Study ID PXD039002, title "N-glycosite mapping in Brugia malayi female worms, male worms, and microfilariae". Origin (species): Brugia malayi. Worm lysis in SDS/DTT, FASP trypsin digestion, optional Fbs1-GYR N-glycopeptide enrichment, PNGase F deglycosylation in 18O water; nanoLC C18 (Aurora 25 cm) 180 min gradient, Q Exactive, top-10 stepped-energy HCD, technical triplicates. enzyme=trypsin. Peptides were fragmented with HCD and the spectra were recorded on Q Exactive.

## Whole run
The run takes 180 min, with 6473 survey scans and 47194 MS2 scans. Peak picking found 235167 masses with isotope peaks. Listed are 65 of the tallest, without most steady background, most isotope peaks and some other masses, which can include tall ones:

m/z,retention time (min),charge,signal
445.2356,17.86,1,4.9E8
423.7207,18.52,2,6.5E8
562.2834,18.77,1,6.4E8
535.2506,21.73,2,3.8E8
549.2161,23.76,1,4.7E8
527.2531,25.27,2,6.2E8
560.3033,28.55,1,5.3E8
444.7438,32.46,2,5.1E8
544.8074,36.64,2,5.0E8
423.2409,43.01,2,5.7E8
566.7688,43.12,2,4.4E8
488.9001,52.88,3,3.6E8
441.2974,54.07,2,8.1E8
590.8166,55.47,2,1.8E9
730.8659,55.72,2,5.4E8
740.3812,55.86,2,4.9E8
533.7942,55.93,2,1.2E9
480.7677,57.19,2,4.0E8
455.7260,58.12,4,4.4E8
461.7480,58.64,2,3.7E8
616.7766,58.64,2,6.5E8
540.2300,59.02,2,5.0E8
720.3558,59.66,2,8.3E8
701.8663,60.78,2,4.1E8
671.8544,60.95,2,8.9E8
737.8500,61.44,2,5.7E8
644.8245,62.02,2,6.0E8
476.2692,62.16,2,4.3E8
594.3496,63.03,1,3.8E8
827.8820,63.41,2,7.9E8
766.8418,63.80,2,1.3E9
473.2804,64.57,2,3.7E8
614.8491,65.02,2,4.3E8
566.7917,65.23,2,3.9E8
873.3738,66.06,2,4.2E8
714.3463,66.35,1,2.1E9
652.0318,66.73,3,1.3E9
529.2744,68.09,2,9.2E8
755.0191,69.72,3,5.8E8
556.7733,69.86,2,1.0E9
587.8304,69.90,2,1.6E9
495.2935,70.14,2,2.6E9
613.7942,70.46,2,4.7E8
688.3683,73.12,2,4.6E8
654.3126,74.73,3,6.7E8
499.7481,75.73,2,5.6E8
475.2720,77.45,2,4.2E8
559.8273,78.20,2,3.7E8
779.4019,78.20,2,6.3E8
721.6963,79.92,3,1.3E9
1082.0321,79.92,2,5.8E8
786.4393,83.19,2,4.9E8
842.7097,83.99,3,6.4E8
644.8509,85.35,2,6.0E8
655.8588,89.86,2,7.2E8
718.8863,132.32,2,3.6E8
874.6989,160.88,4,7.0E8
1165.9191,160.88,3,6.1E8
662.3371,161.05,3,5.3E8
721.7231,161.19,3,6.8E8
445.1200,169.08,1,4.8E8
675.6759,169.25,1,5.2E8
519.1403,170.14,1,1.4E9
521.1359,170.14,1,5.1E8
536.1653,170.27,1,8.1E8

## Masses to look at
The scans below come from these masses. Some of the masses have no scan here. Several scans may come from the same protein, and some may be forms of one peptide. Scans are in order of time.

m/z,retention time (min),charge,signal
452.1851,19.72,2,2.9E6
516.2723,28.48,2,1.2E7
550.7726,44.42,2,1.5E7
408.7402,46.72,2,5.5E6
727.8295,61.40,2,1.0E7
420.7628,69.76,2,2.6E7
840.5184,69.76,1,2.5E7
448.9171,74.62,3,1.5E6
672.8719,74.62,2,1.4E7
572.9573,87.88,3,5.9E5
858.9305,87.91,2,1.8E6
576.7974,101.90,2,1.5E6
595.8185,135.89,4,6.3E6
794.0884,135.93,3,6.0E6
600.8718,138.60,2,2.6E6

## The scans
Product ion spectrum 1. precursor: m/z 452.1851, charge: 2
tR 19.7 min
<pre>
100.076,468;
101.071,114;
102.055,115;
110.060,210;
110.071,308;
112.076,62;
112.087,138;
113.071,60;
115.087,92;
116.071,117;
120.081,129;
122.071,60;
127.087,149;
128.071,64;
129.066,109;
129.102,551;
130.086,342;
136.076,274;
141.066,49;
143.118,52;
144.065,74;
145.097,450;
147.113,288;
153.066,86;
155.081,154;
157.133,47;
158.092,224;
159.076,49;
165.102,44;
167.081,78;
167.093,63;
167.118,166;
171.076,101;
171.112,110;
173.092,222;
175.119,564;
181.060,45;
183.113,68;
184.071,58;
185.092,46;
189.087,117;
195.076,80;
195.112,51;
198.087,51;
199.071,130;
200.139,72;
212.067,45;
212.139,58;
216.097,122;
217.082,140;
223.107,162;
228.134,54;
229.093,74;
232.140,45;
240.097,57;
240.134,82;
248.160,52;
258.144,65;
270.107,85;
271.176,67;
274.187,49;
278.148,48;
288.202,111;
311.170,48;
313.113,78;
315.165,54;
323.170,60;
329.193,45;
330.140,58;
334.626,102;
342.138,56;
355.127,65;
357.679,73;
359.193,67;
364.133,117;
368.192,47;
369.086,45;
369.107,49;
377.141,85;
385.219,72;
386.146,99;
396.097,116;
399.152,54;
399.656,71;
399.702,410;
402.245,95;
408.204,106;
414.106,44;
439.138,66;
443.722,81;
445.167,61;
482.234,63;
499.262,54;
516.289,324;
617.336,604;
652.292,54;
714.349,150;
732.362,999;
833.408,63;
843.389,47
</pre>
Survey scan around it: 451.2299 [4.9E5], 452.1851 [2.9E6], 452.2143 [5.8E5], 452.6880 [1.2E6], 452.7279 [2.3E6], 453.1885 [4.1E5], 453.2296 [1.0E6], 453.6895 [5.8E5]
Ranking: not identified

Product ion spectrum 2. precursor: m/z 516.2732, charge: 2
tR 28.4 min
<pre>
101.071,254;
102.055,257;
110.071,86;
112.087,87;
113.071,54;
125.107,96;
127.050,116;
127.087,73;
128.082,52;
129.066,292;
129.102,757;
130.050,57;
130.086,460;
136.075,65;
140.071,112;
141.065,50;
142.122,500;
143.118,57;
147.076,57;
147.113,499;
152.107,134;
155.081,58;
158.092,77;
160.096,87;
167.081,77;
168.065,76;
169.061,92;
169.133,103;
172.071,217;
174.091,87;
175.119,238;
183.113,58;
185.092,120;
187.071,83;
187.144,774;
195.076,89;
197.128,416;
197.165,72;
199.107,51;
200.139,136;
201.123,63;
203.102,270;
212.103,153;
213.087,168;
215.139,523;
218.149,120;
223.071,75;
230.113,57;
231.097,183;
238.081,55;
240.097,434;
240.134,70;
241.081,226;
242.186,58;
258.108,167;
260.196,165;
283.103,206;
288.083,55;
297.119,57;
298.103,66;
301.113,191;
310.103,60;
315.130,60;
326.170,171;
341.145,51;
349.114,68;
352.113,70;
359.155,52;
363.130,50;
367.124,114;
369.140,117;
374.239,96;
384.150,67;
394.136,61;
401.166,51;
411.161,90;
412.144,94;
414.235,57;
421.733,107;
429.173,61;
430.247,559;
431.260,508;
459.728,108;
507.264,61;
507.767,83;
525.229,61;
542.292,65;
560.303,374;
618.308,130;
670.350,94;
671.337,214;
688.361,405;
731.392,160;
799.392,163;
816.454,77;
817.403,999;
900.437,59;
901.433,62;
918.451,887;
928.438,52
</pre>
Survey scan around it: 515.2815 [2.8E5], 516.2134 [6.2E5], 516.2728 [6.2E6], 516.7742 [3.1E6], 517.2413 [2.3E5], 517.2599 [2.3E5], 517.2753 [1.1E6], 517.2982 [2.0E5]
Ranking: {"ITEQEGNIK": "secure"}
Assignments: imm Q 101.07 | imm E 102.06 | y1-H2O 129.10 | y1-NH3 130.09 | y1 147.11 | int. EG-H2O 169.06 | int. GN 172.07 | int. EG 187.07 | a2 187.14 | b2-H2O 197.13 | int. TE-CO 203.10 | int. TE-H2O 213.09 | b2 215.14 | int. EQ-CO 230.11 | int. TE 231.10 | int. EQ-H2O 240.10 | y2-H2O 242.19 | int. EQ 258.11 | y2 260.20 | int. EGN-H2O 283.10 | int. QEG-H2O 297.12 | int. EGN 301.11 | int. QEG 315.13 | b3-H2O 326.17 | int. TEQ-H2O 341.15 | int. TEQ 359.16 | y3 374.24 | y4-NH3 414.24 | int. QEGN 429.17 | y4 431.26 | y8^2 459.73 | precursor-H2O^2 507.26 | y5-H2O 542.29 | y5 560.30 | y6-H2O 670.35 | y6-NH3 671.34 | y6 688.36 | y7-H2O 799.39 | y7 817.40 | y8-H2O 900.44 | y8-NH3 901.43 | y8 918.45

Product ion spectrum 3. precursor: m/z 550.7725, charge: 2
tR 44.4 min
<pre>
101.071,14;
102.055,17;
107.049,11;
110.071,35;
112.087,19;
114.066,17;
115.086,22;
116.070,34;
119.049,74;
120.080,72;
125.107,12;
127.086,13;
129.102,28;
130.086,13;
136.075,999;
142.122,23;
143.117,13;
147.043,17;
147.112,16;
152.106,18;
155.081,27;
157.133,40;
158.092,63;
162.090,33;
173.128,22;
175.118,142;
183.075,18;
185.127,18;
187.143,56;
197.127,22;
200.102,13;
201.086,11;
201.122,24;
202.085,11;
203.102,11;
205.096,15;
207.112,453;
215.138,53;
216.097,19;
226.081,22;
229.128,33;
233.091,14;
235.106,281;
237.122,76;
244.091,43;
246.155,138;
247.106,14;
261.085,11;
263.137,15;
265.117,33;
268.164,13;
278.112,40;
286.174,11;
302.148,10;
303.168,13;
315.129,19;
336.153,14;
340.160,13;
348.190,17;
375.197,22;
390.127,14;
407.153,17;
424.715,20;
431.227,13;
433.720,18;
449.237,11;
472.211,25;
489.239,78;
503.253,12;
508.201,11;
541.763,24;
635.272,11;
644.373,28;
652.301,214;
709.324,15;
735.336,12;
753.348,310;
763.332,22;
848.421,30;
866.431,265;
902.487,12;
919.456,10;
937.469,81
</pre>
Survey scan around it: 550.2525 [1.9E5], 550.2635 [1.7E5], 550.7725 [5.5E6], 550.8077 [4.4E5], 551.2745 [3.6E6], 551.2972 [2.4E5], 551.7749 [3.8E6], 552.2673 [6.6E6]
Ranking: {"YALTYNEAR": "secure"}
Assignments: imm E 102.06 | imm R-NH3 112.09 | imm Y 136.08 | int. AL-CO 157.13 | y1-NH3 158.09 | y1 175.12 | int. EA-H2O 183.08 | int. AL 185.13 | int. LT-CO 187.14 | int. LT-H2O 197.13 | int. EA 201.09 | a2 207.11 | int. LT 215.14 | int. NE-CO 216.10 | int. NE-H2O 226.08 | y2-NH3 229.13 | b2 235.11 | int. TY-CO 237.12 | int. NE 244.09 | y2 246.16 | int. TY-H2O 247.11 | int. TY 265.12 | int. ALT-H2O 268.16 | int. YN 278.11 | int. ALT 286.17 | int. NEA 315.13 | b3 348.19 | y3 375.20 | int. YNE 407.15 | y7-H2O^2 424.72 | b4-H2O 431.23 | y7^2 433.72 | b4 449.24 | y4-NH3 472.21 | y4 489.24 | int. TYNE 508.20 | precursor-H2O^2 541.76 | y5-NH3 635.27 | y5 652.30 | y6-H2O 735.34 | y6 753.35 | y7-H2O 848.42 | y7 866.43 | y8-H2O 919.46 | y8 937.47

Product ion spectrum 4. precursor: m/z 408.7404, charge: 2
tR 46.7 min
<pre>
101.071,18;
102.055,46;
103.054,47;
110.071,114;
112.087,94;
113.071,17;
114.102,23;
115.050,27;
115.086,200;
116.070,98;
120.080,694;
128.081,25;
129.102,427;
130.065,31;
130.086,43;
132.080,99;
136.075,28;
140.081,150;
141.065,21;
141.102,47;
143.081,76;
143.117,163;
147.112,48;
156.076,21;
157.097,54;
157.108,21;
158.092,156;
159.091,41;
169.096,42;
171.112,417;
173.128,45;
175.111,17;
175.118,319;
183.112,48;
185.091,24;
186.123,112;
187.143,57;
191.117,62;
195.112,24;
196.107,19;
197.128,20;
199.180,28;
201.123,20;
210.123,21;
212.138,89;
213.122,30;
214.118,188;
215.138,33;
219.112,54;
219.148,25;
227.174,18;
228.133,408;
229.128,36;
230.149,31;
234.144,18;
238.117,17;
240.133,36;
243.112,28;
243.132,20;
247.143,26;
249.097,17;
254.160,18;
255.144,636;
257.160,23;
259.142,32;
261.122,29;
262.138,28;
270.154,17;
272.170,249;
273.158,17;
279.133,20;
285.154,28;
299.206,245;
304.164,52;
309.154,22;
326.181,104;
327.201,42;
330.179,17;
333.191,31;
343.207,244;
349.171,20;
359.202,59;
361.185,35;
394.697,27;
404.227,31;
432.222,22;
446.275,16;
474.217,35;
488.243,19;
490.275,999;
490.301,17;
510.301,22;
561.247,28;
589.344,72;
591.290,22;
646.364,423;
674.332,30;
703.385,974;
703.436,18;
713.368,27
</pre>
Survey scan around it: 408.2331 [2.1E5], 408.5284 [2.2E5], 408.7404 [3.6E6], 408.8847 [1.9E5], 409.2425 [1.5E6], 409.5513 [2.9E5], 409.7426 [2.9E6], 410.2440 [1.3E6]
Ranking: {"LGGVFAPR": "secure"}
Assignments: imm R-NH3 112.09 | int. GG 115.05 | imm F 120.08 | int. GV-CO 129.10 | int. AP-CO 141.10 | a2 143.12 | int. GV 157.10 | y1-H2O 157.11 | y1-NH3 158.09 | int. AP 169.10 | b2 171.11 | y1 175.12 | int. FA-CO 191.12 | b3-H2O 210.12 | int. GGV 214.12 | int. FA 219.11 | int. VF-CO 219.15 | b3 228.13 | int. VF 247.14 | y2-H2O 254.16 | y2-NH3 255.14 | y2 272.17 | a4 299.21 | int. GVF 304.16 | y3-NH3 326.18 | b4 327.20 | y3 343.21 | int. GGVF 361.19 | y4 490.28 | y5 589.34 | y6 646.36 | y7 703.39

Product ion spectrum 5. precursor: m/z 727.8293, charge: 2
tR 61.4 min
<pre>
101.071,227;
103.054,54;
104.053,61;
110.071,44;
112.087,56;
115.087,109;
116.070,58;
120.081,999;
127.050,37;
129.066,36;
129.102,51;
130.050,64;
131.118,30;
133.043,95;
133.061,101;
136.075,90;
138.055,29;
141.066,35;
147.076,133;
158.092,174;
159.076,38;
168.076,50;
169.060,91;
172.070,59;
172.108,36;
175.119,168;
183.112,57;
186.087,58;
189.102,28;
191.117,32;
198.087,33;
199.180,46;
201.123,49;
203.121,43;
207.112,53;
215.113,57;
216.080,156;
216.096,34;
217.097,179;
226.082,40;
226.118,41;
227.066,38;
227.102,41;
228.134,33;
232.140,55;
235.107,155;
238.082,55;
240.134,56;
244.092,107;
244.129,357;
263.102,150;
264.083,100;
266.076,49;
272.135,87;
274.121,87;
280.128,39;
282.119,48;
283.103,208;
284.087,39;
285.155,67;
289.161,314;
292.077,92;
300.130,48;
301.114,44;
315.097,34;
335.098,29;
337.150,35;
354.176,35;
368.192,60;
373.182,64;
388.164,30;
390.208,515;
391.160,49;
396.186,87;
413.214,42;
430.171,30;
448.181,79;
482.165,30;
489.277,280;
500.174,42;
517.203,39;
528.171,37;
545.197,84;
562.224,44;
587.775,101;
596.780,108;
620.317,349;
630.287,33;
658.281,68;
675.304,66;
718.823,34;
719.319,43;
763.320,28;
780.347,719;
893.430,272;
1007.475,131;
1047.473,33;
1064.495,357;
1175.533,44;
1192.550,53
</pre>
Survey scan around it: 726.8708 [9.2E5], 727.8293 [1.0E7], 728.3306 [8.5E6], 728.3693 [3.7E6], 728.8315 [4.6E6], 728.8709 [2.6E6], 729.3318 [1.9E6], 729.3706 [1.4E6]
Ranking: {"FDQGNLC[Carbamidomethyl]MVTGGR": "secure"}
Assignments: imm Q 101.07 | imm M 104.05 | imm R-NH3 112.09 | imm F 120.08 | imm C(cam) 133.04 | int. TG-H2O 141.07 | y1-NH3 158.09 | int. TG 159.08 | int. GN 172.07 | y1 175.12 | int. VT-H2O 183.11 | int. QG 186.09 | int. TGG-H2O 198.09 | int. VT 201.12 | y2-NH3 215.11 | int. TGG 216.10 | int. NL 228.13 | y2 232.14 | a2 235.11 | int. DQ 244.09 | b2 263.10 | int. C[Carbamidomethyl]M-CO 264.08 | y3-NH3 272.14 | int. LC[Carbamidomethyl] 274.12 | int. GNL 285.16 | y3 289.16 | int. C[Carbamidomethyl]M 292.08 | int. QGN 300.13 | int. DQG 301.11 | y4-NH3 373.18 | int. NLC[Carbamidomethyl] 388.16 | y4 390.21 | b3 391.16 | int. QGNL 413.21 | b4-H2O 430.17 | b4 448.18 | y5 489.28 | b5-NH3 545.20 | b5 562.22 | y11-H2O^2 587.78 | y11^2 596.78 | y6 620.32 | b6-NH3 658.28 | b6 675.30 | precursor-H2O^2 718.82 | precursor-NH3^2 719.32 | y7-NH3 763.32 | y7 780.35 | y8 893.43 | y9 1007.48 | y10-NH3 1047.47 | y10 1064.50 | y11-NH3 1175.53 | y11 1192.55

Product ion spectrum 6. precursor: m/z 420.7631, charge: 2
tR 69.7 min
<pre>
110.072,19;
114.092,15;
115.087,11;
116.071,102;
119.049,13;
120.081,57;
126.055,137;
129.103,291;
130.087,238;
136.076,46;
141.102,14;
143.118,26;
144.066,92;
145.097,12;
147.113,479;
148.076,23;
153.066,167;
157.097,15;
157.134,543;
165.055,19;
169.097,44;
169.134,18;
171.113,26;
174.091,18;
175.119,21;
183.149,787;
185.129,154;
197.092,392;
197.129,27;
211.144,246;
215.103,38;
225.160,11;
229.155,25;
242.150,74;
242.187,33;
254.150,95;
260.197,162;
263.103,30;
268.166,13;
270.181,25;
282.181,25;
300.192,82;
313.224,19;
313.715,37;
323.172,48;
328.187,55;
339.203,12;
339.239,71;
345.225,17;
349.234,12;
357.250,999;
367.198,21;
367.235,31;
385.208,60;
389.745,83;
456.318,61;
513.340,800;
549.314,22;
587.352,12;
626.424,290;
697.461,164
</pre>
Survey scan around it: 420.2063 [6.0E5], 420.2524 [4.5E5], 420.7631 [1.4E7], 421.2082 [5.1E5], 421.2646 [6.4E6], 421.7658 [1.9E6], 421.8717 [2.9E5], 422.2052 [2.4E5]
Ranking: {"[Acetyl]-TAIGVPIK": "secure"}
Assignments: a1 116.07 | y1-H2O 129.10 | y1-NH3 130.09 | int. IG-CO 143.12 | b1 144.07 | y1 147.11 | int. GV 157.10 | int. AI-CO 157.13 | int. VP-CO 169.13 | int. IG 171.11 | int. PI-CO 183.15 | int. AI 185.13 | b2-H2O 197.09 | int. VP 197.13 | int. PI 211.14 | b2 215.10 | int. AIG 242.15 | y2-H2O 242.19 | int. GVP 254.15 | y2 260.20 | int. IGV 270.18 | a3 300.19 | y6^2 313.72 | b3 328.19 | y3-H2O 339.24 | y7^2 349.23 | y3 357.25 | b4-H2O 367.20 | int. IGVP 367.24 | b4 385.21 | y4 456.32 | y5 513.34 | y6 626.42 | y7 697.46

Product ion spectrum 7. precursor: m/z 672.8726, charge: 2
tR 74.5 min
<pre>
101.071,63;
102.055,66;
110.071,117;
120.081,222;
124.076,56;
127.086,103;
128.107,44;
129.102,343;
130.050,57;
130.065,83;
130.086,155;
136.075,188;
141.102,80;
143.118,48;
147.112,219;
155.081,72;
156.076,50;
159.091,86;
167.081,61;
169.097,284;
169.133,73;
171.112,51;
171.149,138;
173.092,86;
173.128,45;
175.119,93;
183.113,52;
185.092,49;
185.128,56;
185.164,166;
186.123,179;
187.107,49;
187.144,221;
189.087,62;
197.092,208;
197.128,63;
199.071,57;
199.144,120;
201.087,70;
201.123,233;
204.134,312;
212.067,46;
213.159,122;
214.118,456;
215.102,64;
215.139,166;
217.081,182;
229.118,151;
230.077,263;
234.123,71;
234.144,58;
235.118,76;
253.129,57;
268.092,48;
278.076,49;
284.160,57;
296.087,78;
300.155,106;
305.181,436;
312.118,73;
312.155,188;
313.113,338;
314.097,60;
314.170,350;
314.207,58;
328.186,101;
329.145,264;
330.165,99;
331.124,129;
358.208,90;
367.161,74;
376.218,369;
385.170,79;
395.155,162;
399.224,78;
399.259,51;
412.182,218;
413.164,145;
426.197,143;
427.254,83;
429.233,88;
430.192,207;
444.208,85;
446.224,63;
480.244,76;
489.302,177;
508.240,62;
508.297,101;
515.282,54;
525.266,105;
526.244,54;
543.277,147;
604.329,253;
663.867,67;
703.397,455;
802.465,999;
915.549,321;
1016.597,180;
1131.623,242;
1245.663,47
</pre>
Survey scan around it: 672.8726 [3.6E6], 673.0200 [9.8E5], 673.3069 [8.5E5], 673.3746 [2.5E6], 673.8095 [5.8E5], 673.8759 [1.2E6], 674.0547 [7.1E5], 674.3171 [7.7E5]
Ranking: {"VNDTIVVDIATGK": "secure"}
Assignments: y1-H2O 129.10 | y1-NH3 130.09 | y1 147.11 | int. AT-H2O 155.08 | int. VV-CO 171.15 | int. AT 173.09 | int. IA 185.13 | int. IV-CO 185.16 | a2 186.12 | y2-NH3 187.11 | int. TI-CO 187.14 | int. DT-CO 189.09 | b2-NH3 197.09 | int. TI-H2O 197.13 | int. DT-H2O 199.07 | int. VV 199.14 | int. DI-CO 201.12 | y2 204.13 | int. IV 213.16 | b2 214.12 | int. VD 215.10 | int. TI 215.14 | int. DT 217.08 | int. DI 229.12 | int. ND 230.08 | int. DIA 300.16 | y3 305.18 | b3-NH3 312.12 | int. DTI-H2O 312.16 | int. NDT-H2O 313.11 | int. VVD 314.17 | int. TIV 314.21 | int. VDI 328.19 | b3 329.15 | int. DTI 330.17 | int. NDT 331.12 | y4-H2O 358.21 | y4 376.22 | int. VDIA 399.22 | b4-H2O 412.18 | b4-NH3 413.16 | int. IVVD 427.25 | int. DTIV 429.23 | b4 430.19 | int. NDTI 444.21 | y5 489.30 | a5 515.28 | b5-H2O 525.27 | b5-NH3 526.24 | b5 543.28 | y6 604.33 | precursor-H2O^2 663.87 | y7 703.40 | y8 802.47 | y9 915.55 | y10 1016.60 | y11 1131.62 | y12 1245.66

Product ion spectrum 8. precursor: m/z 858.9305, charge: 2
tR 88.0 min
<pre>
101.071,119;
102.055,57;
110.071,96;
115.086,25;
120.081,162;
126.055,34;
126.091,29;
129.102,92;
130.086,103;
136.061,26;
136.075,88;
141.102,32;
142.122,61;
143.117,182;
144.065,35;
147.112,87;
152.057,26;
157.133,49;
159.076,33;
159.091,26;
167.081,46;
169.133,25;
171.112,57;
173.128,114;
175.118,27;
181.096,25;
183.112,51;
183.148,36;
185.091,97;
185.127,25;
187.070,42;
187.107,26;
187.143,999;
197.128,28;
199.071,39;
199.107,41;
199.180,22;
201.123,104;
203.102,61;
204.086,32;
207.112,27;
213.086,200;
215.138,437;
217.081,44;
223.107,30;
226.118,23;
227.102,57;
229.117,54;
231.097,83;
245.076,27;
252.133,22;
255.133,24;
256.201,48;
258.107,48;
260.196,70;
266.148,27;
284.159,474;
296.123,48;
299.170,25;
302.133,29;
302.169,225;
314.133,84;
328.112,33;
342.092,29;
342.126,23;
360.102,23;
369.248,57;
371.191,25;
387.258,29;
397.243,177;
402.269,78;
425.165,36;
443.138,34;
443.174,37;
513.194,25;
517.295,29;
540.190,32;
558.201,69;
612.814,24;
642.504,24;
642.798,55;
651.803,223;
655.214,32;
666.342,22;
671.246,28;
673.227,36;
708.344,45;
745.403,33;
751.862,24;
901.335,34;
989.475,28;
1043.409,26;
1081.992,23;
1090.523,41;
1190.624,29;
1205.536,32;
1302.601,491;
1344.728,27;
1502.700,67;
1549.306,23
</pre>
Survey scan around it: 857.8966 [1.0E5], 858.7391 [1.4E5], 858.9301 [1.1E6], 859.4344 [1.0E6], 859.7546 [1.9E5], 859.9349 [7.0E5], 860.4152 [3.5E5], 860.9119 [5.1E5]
Ranking: {"TISLPDTEDDLDAAIK": "secure"}
Assignments: imm E 102.06 | y1-H2O 129.10 | y1-NH3 130.09 | y1 147.11 | int. AI-CO 157.13 | int. DA-CO 159.08 | int. IS-CO 173.13 | int. IS-H2O 183.11 | int. PD-CO 185.09 | int. AI 185.13 | int. DA 187.07 | a2 187.14 | b2-H2O 197.13 | int. DT-H2O 199.07 | int. IS 201.12 | int. TE-CO 203.10 | int. PD 213.09 | b2 215.14 | int. DT 217.08 | int. DL 229.12 | int. TE 231.10 | int. ED 245.08 | int. DAA 258.11 | y2 260.20 | b3-H2O 284.16 | int. PDT-H2O 296.12 | b3 302.17 | int. PDT 314.13 | int. EDD-H2O 342.09 | int. EDD 360.10 | int. LDAA 371.19 | b4-H2O 397.24 | y4 402.27 | int. PDTE 443.17 | y5 517.30 | int. PDTED 558.20 | y12-H2O^2 642.80 | y12^2 651.80 | int. PDTEDD 673.23 | y13^2 708.34 | y7 745.40 | y14^2 751.86 | y9 989.48 | y10 1090.52 | y12 1302.60

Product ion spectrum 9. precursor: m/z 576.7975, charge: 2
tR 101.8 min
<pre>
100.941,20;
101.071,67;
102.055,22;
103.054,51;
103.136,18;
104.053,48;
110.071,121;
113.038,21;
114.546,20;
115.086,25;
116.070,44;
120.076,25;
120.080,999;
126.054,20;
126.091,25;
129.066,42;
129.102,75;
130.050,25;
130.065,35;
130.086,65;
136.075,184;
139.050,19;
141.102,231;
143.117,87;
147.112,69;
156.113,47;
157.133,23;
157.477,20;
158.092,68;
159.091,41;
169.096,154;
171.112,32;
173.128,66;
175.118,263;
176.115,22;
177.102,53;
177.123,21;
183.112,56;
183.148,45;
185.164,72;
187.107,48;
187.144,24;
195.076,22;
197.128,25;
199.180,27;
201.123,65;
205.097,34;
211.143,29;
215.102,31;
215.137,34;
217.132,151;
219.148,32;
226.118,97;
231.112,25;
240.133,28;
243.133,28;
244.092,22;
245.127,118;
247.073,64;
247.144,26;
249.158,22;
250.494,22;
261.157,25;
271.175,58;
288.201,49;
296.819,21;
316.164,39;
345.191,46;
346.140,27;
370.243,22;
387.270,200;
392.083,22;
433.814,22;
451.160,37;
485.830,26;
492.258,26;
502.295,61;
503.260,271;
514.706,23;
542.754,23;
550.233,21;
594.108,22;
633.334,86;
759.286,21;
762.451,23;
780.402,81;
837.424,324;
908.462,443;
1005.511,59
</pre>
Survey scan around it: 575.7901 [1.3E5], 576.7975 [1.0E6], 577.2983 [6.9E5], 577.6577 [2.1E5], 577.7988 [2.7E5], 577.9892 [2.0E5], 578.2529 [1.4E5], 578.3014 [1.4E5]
Ranking: {"FPAGFMDVIR": "secure"}
Assignments: int. AG-CO 101.07 | imm M 104.05 | imm F 120.08 | int. AG 129.07 | int. PA-CO 141.10 | y1-NH3 158.09 | int. PA 169.10 | y1 175.12 | int. GF-CO 177.10 | int. DV-CO 187.11 | int. GF 205.10 | int. DV 215.10 | a2 217.13 | int. PAG 226.12 | b2 245.13 | int. MD 247.07 | y2-NH3 271.18 | y2 288.20 | b3 316.16 | int. MDV 346.14 | y3-NH3 370.24 | y3 387.27 | int. GFMD 451.16 | y4 502.30 | y9^2 503.26 | y5 633.33 | y6 780.40 | y7 837.42 | y8 908.46 | y9 1005.51

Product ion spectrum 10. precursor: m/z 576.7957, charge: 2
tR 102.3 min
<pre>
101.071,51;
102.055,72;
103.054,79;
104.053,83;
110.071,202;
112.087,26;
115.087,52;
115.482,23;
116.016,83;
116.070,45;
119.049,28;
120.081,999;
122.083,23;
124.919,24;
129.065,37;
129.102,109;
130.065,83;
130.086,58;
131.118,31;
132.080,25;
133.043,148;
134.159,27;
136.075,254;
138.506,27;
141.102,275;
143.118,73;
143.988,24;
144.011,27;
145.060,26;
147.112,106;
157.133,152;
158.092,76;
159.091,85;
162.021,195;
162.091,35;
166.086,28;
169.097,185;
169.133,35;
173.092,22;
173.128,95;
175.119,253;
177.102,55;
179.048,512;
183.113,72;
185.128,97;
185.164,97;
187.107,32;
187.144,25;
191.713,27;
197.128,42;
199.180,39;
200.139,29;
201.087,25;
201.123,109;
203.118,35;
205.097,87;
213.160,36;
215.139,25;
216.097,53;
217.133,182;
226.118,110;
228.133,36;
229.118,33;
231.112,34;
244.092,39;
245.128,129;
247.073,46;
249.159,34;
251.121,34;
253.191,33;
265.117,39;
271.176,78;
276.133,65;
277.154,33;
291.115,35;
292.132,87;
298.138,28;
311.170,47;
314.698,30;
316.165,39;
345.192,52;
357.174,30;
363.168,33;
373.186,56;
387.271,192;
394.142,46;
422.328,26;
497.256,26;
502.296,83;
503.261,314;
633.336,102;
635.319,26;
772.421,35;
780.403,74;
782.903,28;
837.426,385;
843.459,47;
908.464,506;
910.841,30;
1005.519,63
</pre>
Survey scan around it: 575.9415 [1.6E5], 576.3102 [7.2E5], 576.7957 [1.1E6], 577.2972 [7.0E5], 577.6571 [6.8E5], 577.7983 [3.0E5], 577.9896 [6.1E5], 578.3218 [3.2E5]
The same precursor as scan 9. The peaks in common include scan 9's y3, y4, y5, y6, y7, y8, y9 and y9^2.
Ranking: {"FPAGFMDVIR": "secure"}
Assignments: int. AG-CO 101.07 | imm M 104.05 | imm R-NH3 112.09 | imm F 120.08 | int. AG 129.07 | int. PA-CO 141.10 | y1-NH3 158.09 | int. PA 169.10 | y1 175.12 | int. GF-CO 177.10 | int. VI-CO 185.16 | int. GF 205.10 | int. VI 213.16 | a2 217.13 | int. PAG 226.12 | b2 245.13 | int. MD 247.07 | y2-NH3 271.18 | int. AGF 276.13 | b3 316.17 | a4 345.19 | b4 373.19 | y3 387.27 | int. FMD 394.14 | y4 502.30 | y9^2 503.26 | y5 633.34 | y6 780.40 | y7 837.43 | y8 908.46 | y9 1005.52

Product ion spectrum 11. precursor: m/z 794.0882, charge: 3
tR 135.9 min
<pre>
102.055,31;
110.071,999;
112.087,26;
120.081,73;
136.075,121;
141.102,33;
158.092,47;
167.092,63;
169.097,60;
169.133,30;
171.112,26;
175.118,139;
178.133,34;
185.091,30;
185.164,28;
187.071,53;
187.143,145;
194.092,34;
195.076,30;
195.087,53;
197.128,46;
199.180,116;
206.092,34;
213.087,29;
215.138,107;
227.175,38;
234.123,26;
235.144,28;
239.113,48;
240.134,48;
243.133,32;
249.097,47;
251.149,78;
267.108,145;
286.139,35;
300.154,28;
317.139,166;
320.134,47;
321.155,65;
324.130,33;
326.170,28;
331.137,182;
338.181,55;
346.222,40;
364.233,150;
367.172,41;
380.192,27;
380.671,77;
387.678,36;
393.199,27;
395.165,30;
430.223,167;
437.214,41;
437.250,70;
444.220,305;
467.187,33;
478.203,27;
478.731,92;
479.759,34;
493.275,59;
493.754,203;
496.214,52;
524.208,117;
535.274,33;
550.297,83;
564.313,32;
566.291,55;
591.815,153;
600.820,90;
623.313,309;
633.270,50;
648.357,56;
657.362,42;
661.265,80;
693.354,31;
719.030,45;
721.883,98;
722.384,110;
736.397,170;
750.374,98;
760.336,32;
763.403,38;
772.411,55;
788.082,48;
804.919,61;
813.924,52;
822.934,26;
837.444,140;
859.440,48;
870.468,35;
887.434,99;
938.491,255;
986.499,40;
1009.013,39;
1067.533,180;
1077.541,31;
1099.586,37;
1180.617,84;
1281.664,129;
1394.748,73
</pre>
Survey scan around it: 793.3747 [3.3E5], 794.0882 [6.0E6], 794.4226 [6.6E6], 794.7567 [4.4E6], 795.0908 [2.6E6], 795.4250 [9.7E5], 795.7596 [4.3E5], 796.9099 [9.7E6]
Ranking: {"ILHEAEGHVITLETTIGEVYR": "secure"}
Assignments: imm E 102.06 | imm H 110.07 | imm R-NH3 112.09 | imm Y 136.08 | y1-NH3 158.09 | int. GH-CO 167.09 | int. IG 171.11 | y1 175.12 | int. EG 187.07 | int. IT-CO 187.14 | int. GH 195.09 | int. IT-H2O 197.13 | a2 199.18 | int. IT 215.14 | b2 227.18 | int. HE-CO 239.11 | int. LE 243.13 | int. HE-H2O 249.10 | int. LH 251.15 | int. HE 267.11 | int. GEV 286.14 | int. IGE 300.15 | y2-NH3 321.16 | int. EGH 324.13 | y2 338.18 | b3-H2O 346.22 | b3 364.23 | int. LHE 380.19 | int. AEGH 395.17 | y3 437.25 | b8^2 444.22 | int. HEAE 467.19 | b4 493.28 | b9^2 493.75 | b10^2 550.30 | b5 564.31 | y4 566.29 | b11-H2O^2 591.82 | b11^2 600.82 | y5 623.31 | b12-H2O^2 648.36 | b12^2 657.36 | b6 693.35 | b13^2 721.88 | a7 722.38 | y6 736.40 | b7 750.37 | b14-H2O^2 763.40 | b14^2 772.41 | precursor-H2O^3 788.08 | b15-H2O^2 813.92 | b15^2 822.93 | y7 837.44 | a8 859.44 | b16-H2O^2 870.47 | b8 887.43 | y8 938.49 | b9 986.50 | y18^2 1009.01 | y9 1067.53 | y19^2 1077.54 | b10 1099.59 | y10 1180.62 | y11 1281.66 | y12 1394.75

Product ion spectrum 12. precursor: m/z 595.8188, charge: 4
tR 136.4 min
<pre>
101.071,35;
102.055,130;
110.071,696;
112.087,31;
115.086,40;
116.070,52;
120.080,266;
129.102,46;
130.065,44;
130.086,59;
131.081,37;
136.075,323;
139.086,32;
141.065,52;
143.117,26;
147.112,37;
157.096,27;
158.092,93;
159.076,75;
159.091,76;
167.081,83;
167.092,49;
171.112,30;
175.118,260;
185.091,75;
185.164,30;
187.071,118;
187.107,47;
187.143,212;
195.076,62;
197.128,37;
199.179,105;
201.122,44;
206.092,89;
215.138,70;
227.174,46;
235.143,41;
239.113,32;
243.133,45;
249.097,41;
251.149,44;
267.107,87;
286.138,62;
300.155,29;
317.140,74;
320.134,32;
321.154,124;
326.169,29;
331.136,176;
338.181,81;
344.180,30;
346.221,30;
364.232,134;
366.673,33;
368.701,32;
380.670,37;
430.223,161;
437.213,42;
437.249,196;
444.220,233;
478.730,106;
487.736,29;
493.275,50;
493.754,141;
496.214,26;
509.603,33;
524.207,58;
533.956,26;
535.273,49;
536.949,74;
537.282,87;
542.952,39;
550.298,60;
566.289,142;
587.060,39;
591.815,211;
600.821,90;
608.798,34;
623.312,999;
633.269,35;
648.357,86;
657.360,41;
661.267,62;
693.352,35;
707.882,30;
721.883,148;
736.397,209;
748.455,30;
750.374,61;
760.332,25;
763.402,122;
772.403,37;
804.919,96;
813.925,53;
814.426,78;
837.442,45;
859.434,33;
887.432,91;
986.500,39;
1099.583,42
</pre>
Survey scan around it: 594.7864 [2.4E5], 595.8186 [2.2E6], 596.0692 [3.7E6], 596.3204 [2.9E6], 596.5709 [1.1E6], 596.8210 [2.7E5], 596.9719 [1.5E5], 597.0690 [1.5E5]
The same neutral mass as scan 11, in a different charge state and at about the same time. Shared peaks include scan 11's b14^2, y1, y2, y3, y4, y5, y6 and y7.
Ranking: {"ILHEAEGHVITLETTIGEVYR": "secure"}
Assignments: imm E 102.06 | imm H 110.07 | imm R-NH3 112.09 | imm Y 136.08 | int. IG-CO 143.12 | y1-NH3 158.09 | int. EG-CO 159.08 | int. IG 171.11 | y1 175.12 | int. EG 187.07 | int. IT-CO 187.14 | int. IT-H2O 197.13 | a2 199.18 | int. IT 215.14 | b2 227.17 | int. HE-CO 239.11 | int. LE 243.13 | int. HE-H2O 249.10 | int. LH 251.15 | int. HE 267.11 | int. GEV 286.14 | int. IGE 300.16 | y2-NH3 321.15 | int. TLE-H2O 326.17 | y2 338.18 | int. TLE 344.18 | b3-H2O 346.22 | b3 364.23 | y6^2 368.70 | y3 437.25 | b8^2 444.22 | b4 493.28 | b9^2 493.75 | b10^2 550.30 | y4 566.29 | b11-H2O^2 591.82 | b11^2 600.82 | y5 623.31 | b12-H2O^2 648.36 | b12^2 657.36 | b6 693.35 | b13^2 721.88 | y6 736.40 | b7 750.37 | b14-H2O^2 763.40 | b14^2 772.40 | b15-H2O^2 813.93 | b15-H2O^2 isotope 814.43 | y7 837.44 | a8 859.43 | b8 887.43 | b9 986.50 | b10 1099.58

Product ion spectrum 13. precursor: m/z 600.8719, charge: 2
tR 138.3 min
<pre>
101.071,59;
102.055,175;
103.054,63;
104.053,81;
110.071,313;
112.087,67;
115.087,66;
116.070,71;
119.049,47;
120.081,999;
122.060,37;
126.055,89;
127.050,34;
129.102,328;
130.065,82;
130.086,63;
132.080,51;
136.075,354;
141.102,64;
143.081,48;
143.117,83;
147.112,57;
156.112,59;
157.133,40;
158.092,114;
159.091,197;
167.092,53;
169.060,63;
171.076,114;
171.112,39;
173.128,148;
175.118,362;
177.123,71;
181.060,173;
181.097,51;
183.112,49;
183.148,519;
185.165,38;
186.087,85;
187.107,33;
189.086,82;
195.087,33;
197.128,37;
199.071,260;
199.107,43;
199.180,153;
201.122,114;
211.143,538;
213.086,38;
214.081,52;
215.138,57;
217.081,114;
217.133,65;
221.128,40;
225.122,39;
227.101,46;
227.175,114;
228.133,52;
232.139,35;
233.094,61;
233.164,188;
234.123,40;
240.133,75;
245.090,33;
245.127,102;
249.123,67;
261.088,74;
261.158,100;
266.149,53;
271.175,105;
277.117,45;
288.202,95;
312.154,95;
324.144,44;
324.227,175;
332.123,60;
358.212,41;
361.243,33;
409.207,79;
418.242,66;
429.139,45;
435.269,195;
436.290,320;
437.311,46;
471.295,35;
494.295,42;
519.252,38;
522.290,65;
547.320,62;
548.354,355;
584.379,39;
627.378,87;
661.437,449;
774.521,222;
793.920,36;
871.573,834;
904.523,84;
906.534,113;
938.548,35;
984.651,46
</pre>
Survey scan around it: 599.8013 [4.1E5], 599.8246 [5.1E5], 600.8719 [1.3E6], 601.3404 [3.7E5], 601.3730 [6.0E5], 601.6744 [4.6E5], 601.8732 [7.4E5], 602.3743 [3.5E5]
Ranking: {"ESLPLILFLR": "secure"}
Assignments: a1 102.06 | imm R-NH3 112.09 | imm F 120.08 | y1-NH3 158.09 | int. SL-CO 173.13 | y1 175.12 | int. SL-H2O 183.11 | int. LP-CO 183.15 | a2 189.09 | b2-H2O 199.07 | int. LI-CO 199.18 | int. SL 201.12 | int. LP 211.14 | b2 217.08 | int. LI 227.18 | int. LF-CO 233.16 | int. LF 261.16 | y2-NH3 271.18 | y2 288.20 | b3-H2O 312.15 | int. LPL 324.23 | b4-H2O 409.21 | y3-NH3 418.24 | y3 435.27 | y7^2 436.29 | int. LPLI 437.31 | b5-H2O 522.29 | y4 548.35 | int. PLILF 584.38 | y5 661.44 | y6 774.52 | y7 871.57 | y8 984.65

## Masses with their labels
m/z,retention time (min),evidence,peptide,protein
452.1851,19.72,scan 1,not assigned,-
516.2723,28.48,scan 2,ITEQEGNIK,bma-rps-4
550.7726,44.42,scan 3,YALTYNEAR,bma-rps-4
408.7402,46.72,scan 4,LGGVFAPR,bma-rps-4
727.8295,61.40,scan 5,FDQGNLC[Carbamidomethyl]MVTGGR,bma-rps-4
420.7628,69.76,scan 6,[Acetyl]-TAIGVPIK,bma-snr-1
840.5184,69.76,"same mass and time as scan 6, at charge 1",[Acetyl]-TAIGVPIK,bma-snr-1
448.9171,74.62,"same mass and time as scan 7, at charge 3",VNDTIVVDIATGK,bma-rps-4
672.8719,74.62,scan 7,VNDTIVVDIATGK,bma-rps-4
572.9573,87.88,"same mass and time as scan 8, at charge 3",TISLPDTEDDLDAAIK,Bma-rpb-2
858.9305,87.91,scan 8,TISLPDTEDDLDAAIK,Bma-rpb-2
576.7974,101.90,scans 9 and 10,FPAGFMDVIR,bma-rps-4
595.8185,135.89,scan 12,ILHEAEGHVITLETTIGEVYR,bma-snr-1
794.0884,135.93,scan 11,ILHEAEGHVITLETTIGEVYR,bma-snr-1
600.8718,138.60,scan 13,ESLPLILFLR,bma-rps-4

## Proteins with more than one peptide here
- Scans 2, 3, 4, 5, 7, 9, 10 and 13: 7 peptides of 40S ribosomal protein S4 (bma-rps-4, A0A1P6C990). These scans cover residues 23-30, 40-49, 54-62, 82-91, 114-122, 156-168 and 175-187 of its 263 residues.
- Scans 6, 11 and 12: 2 peptides of Small nuclear ribonucleoprotein Sm D3 (bma-snr-1, A0A1U7F1K3). These scans cover residues 2-30 of its 138 residues.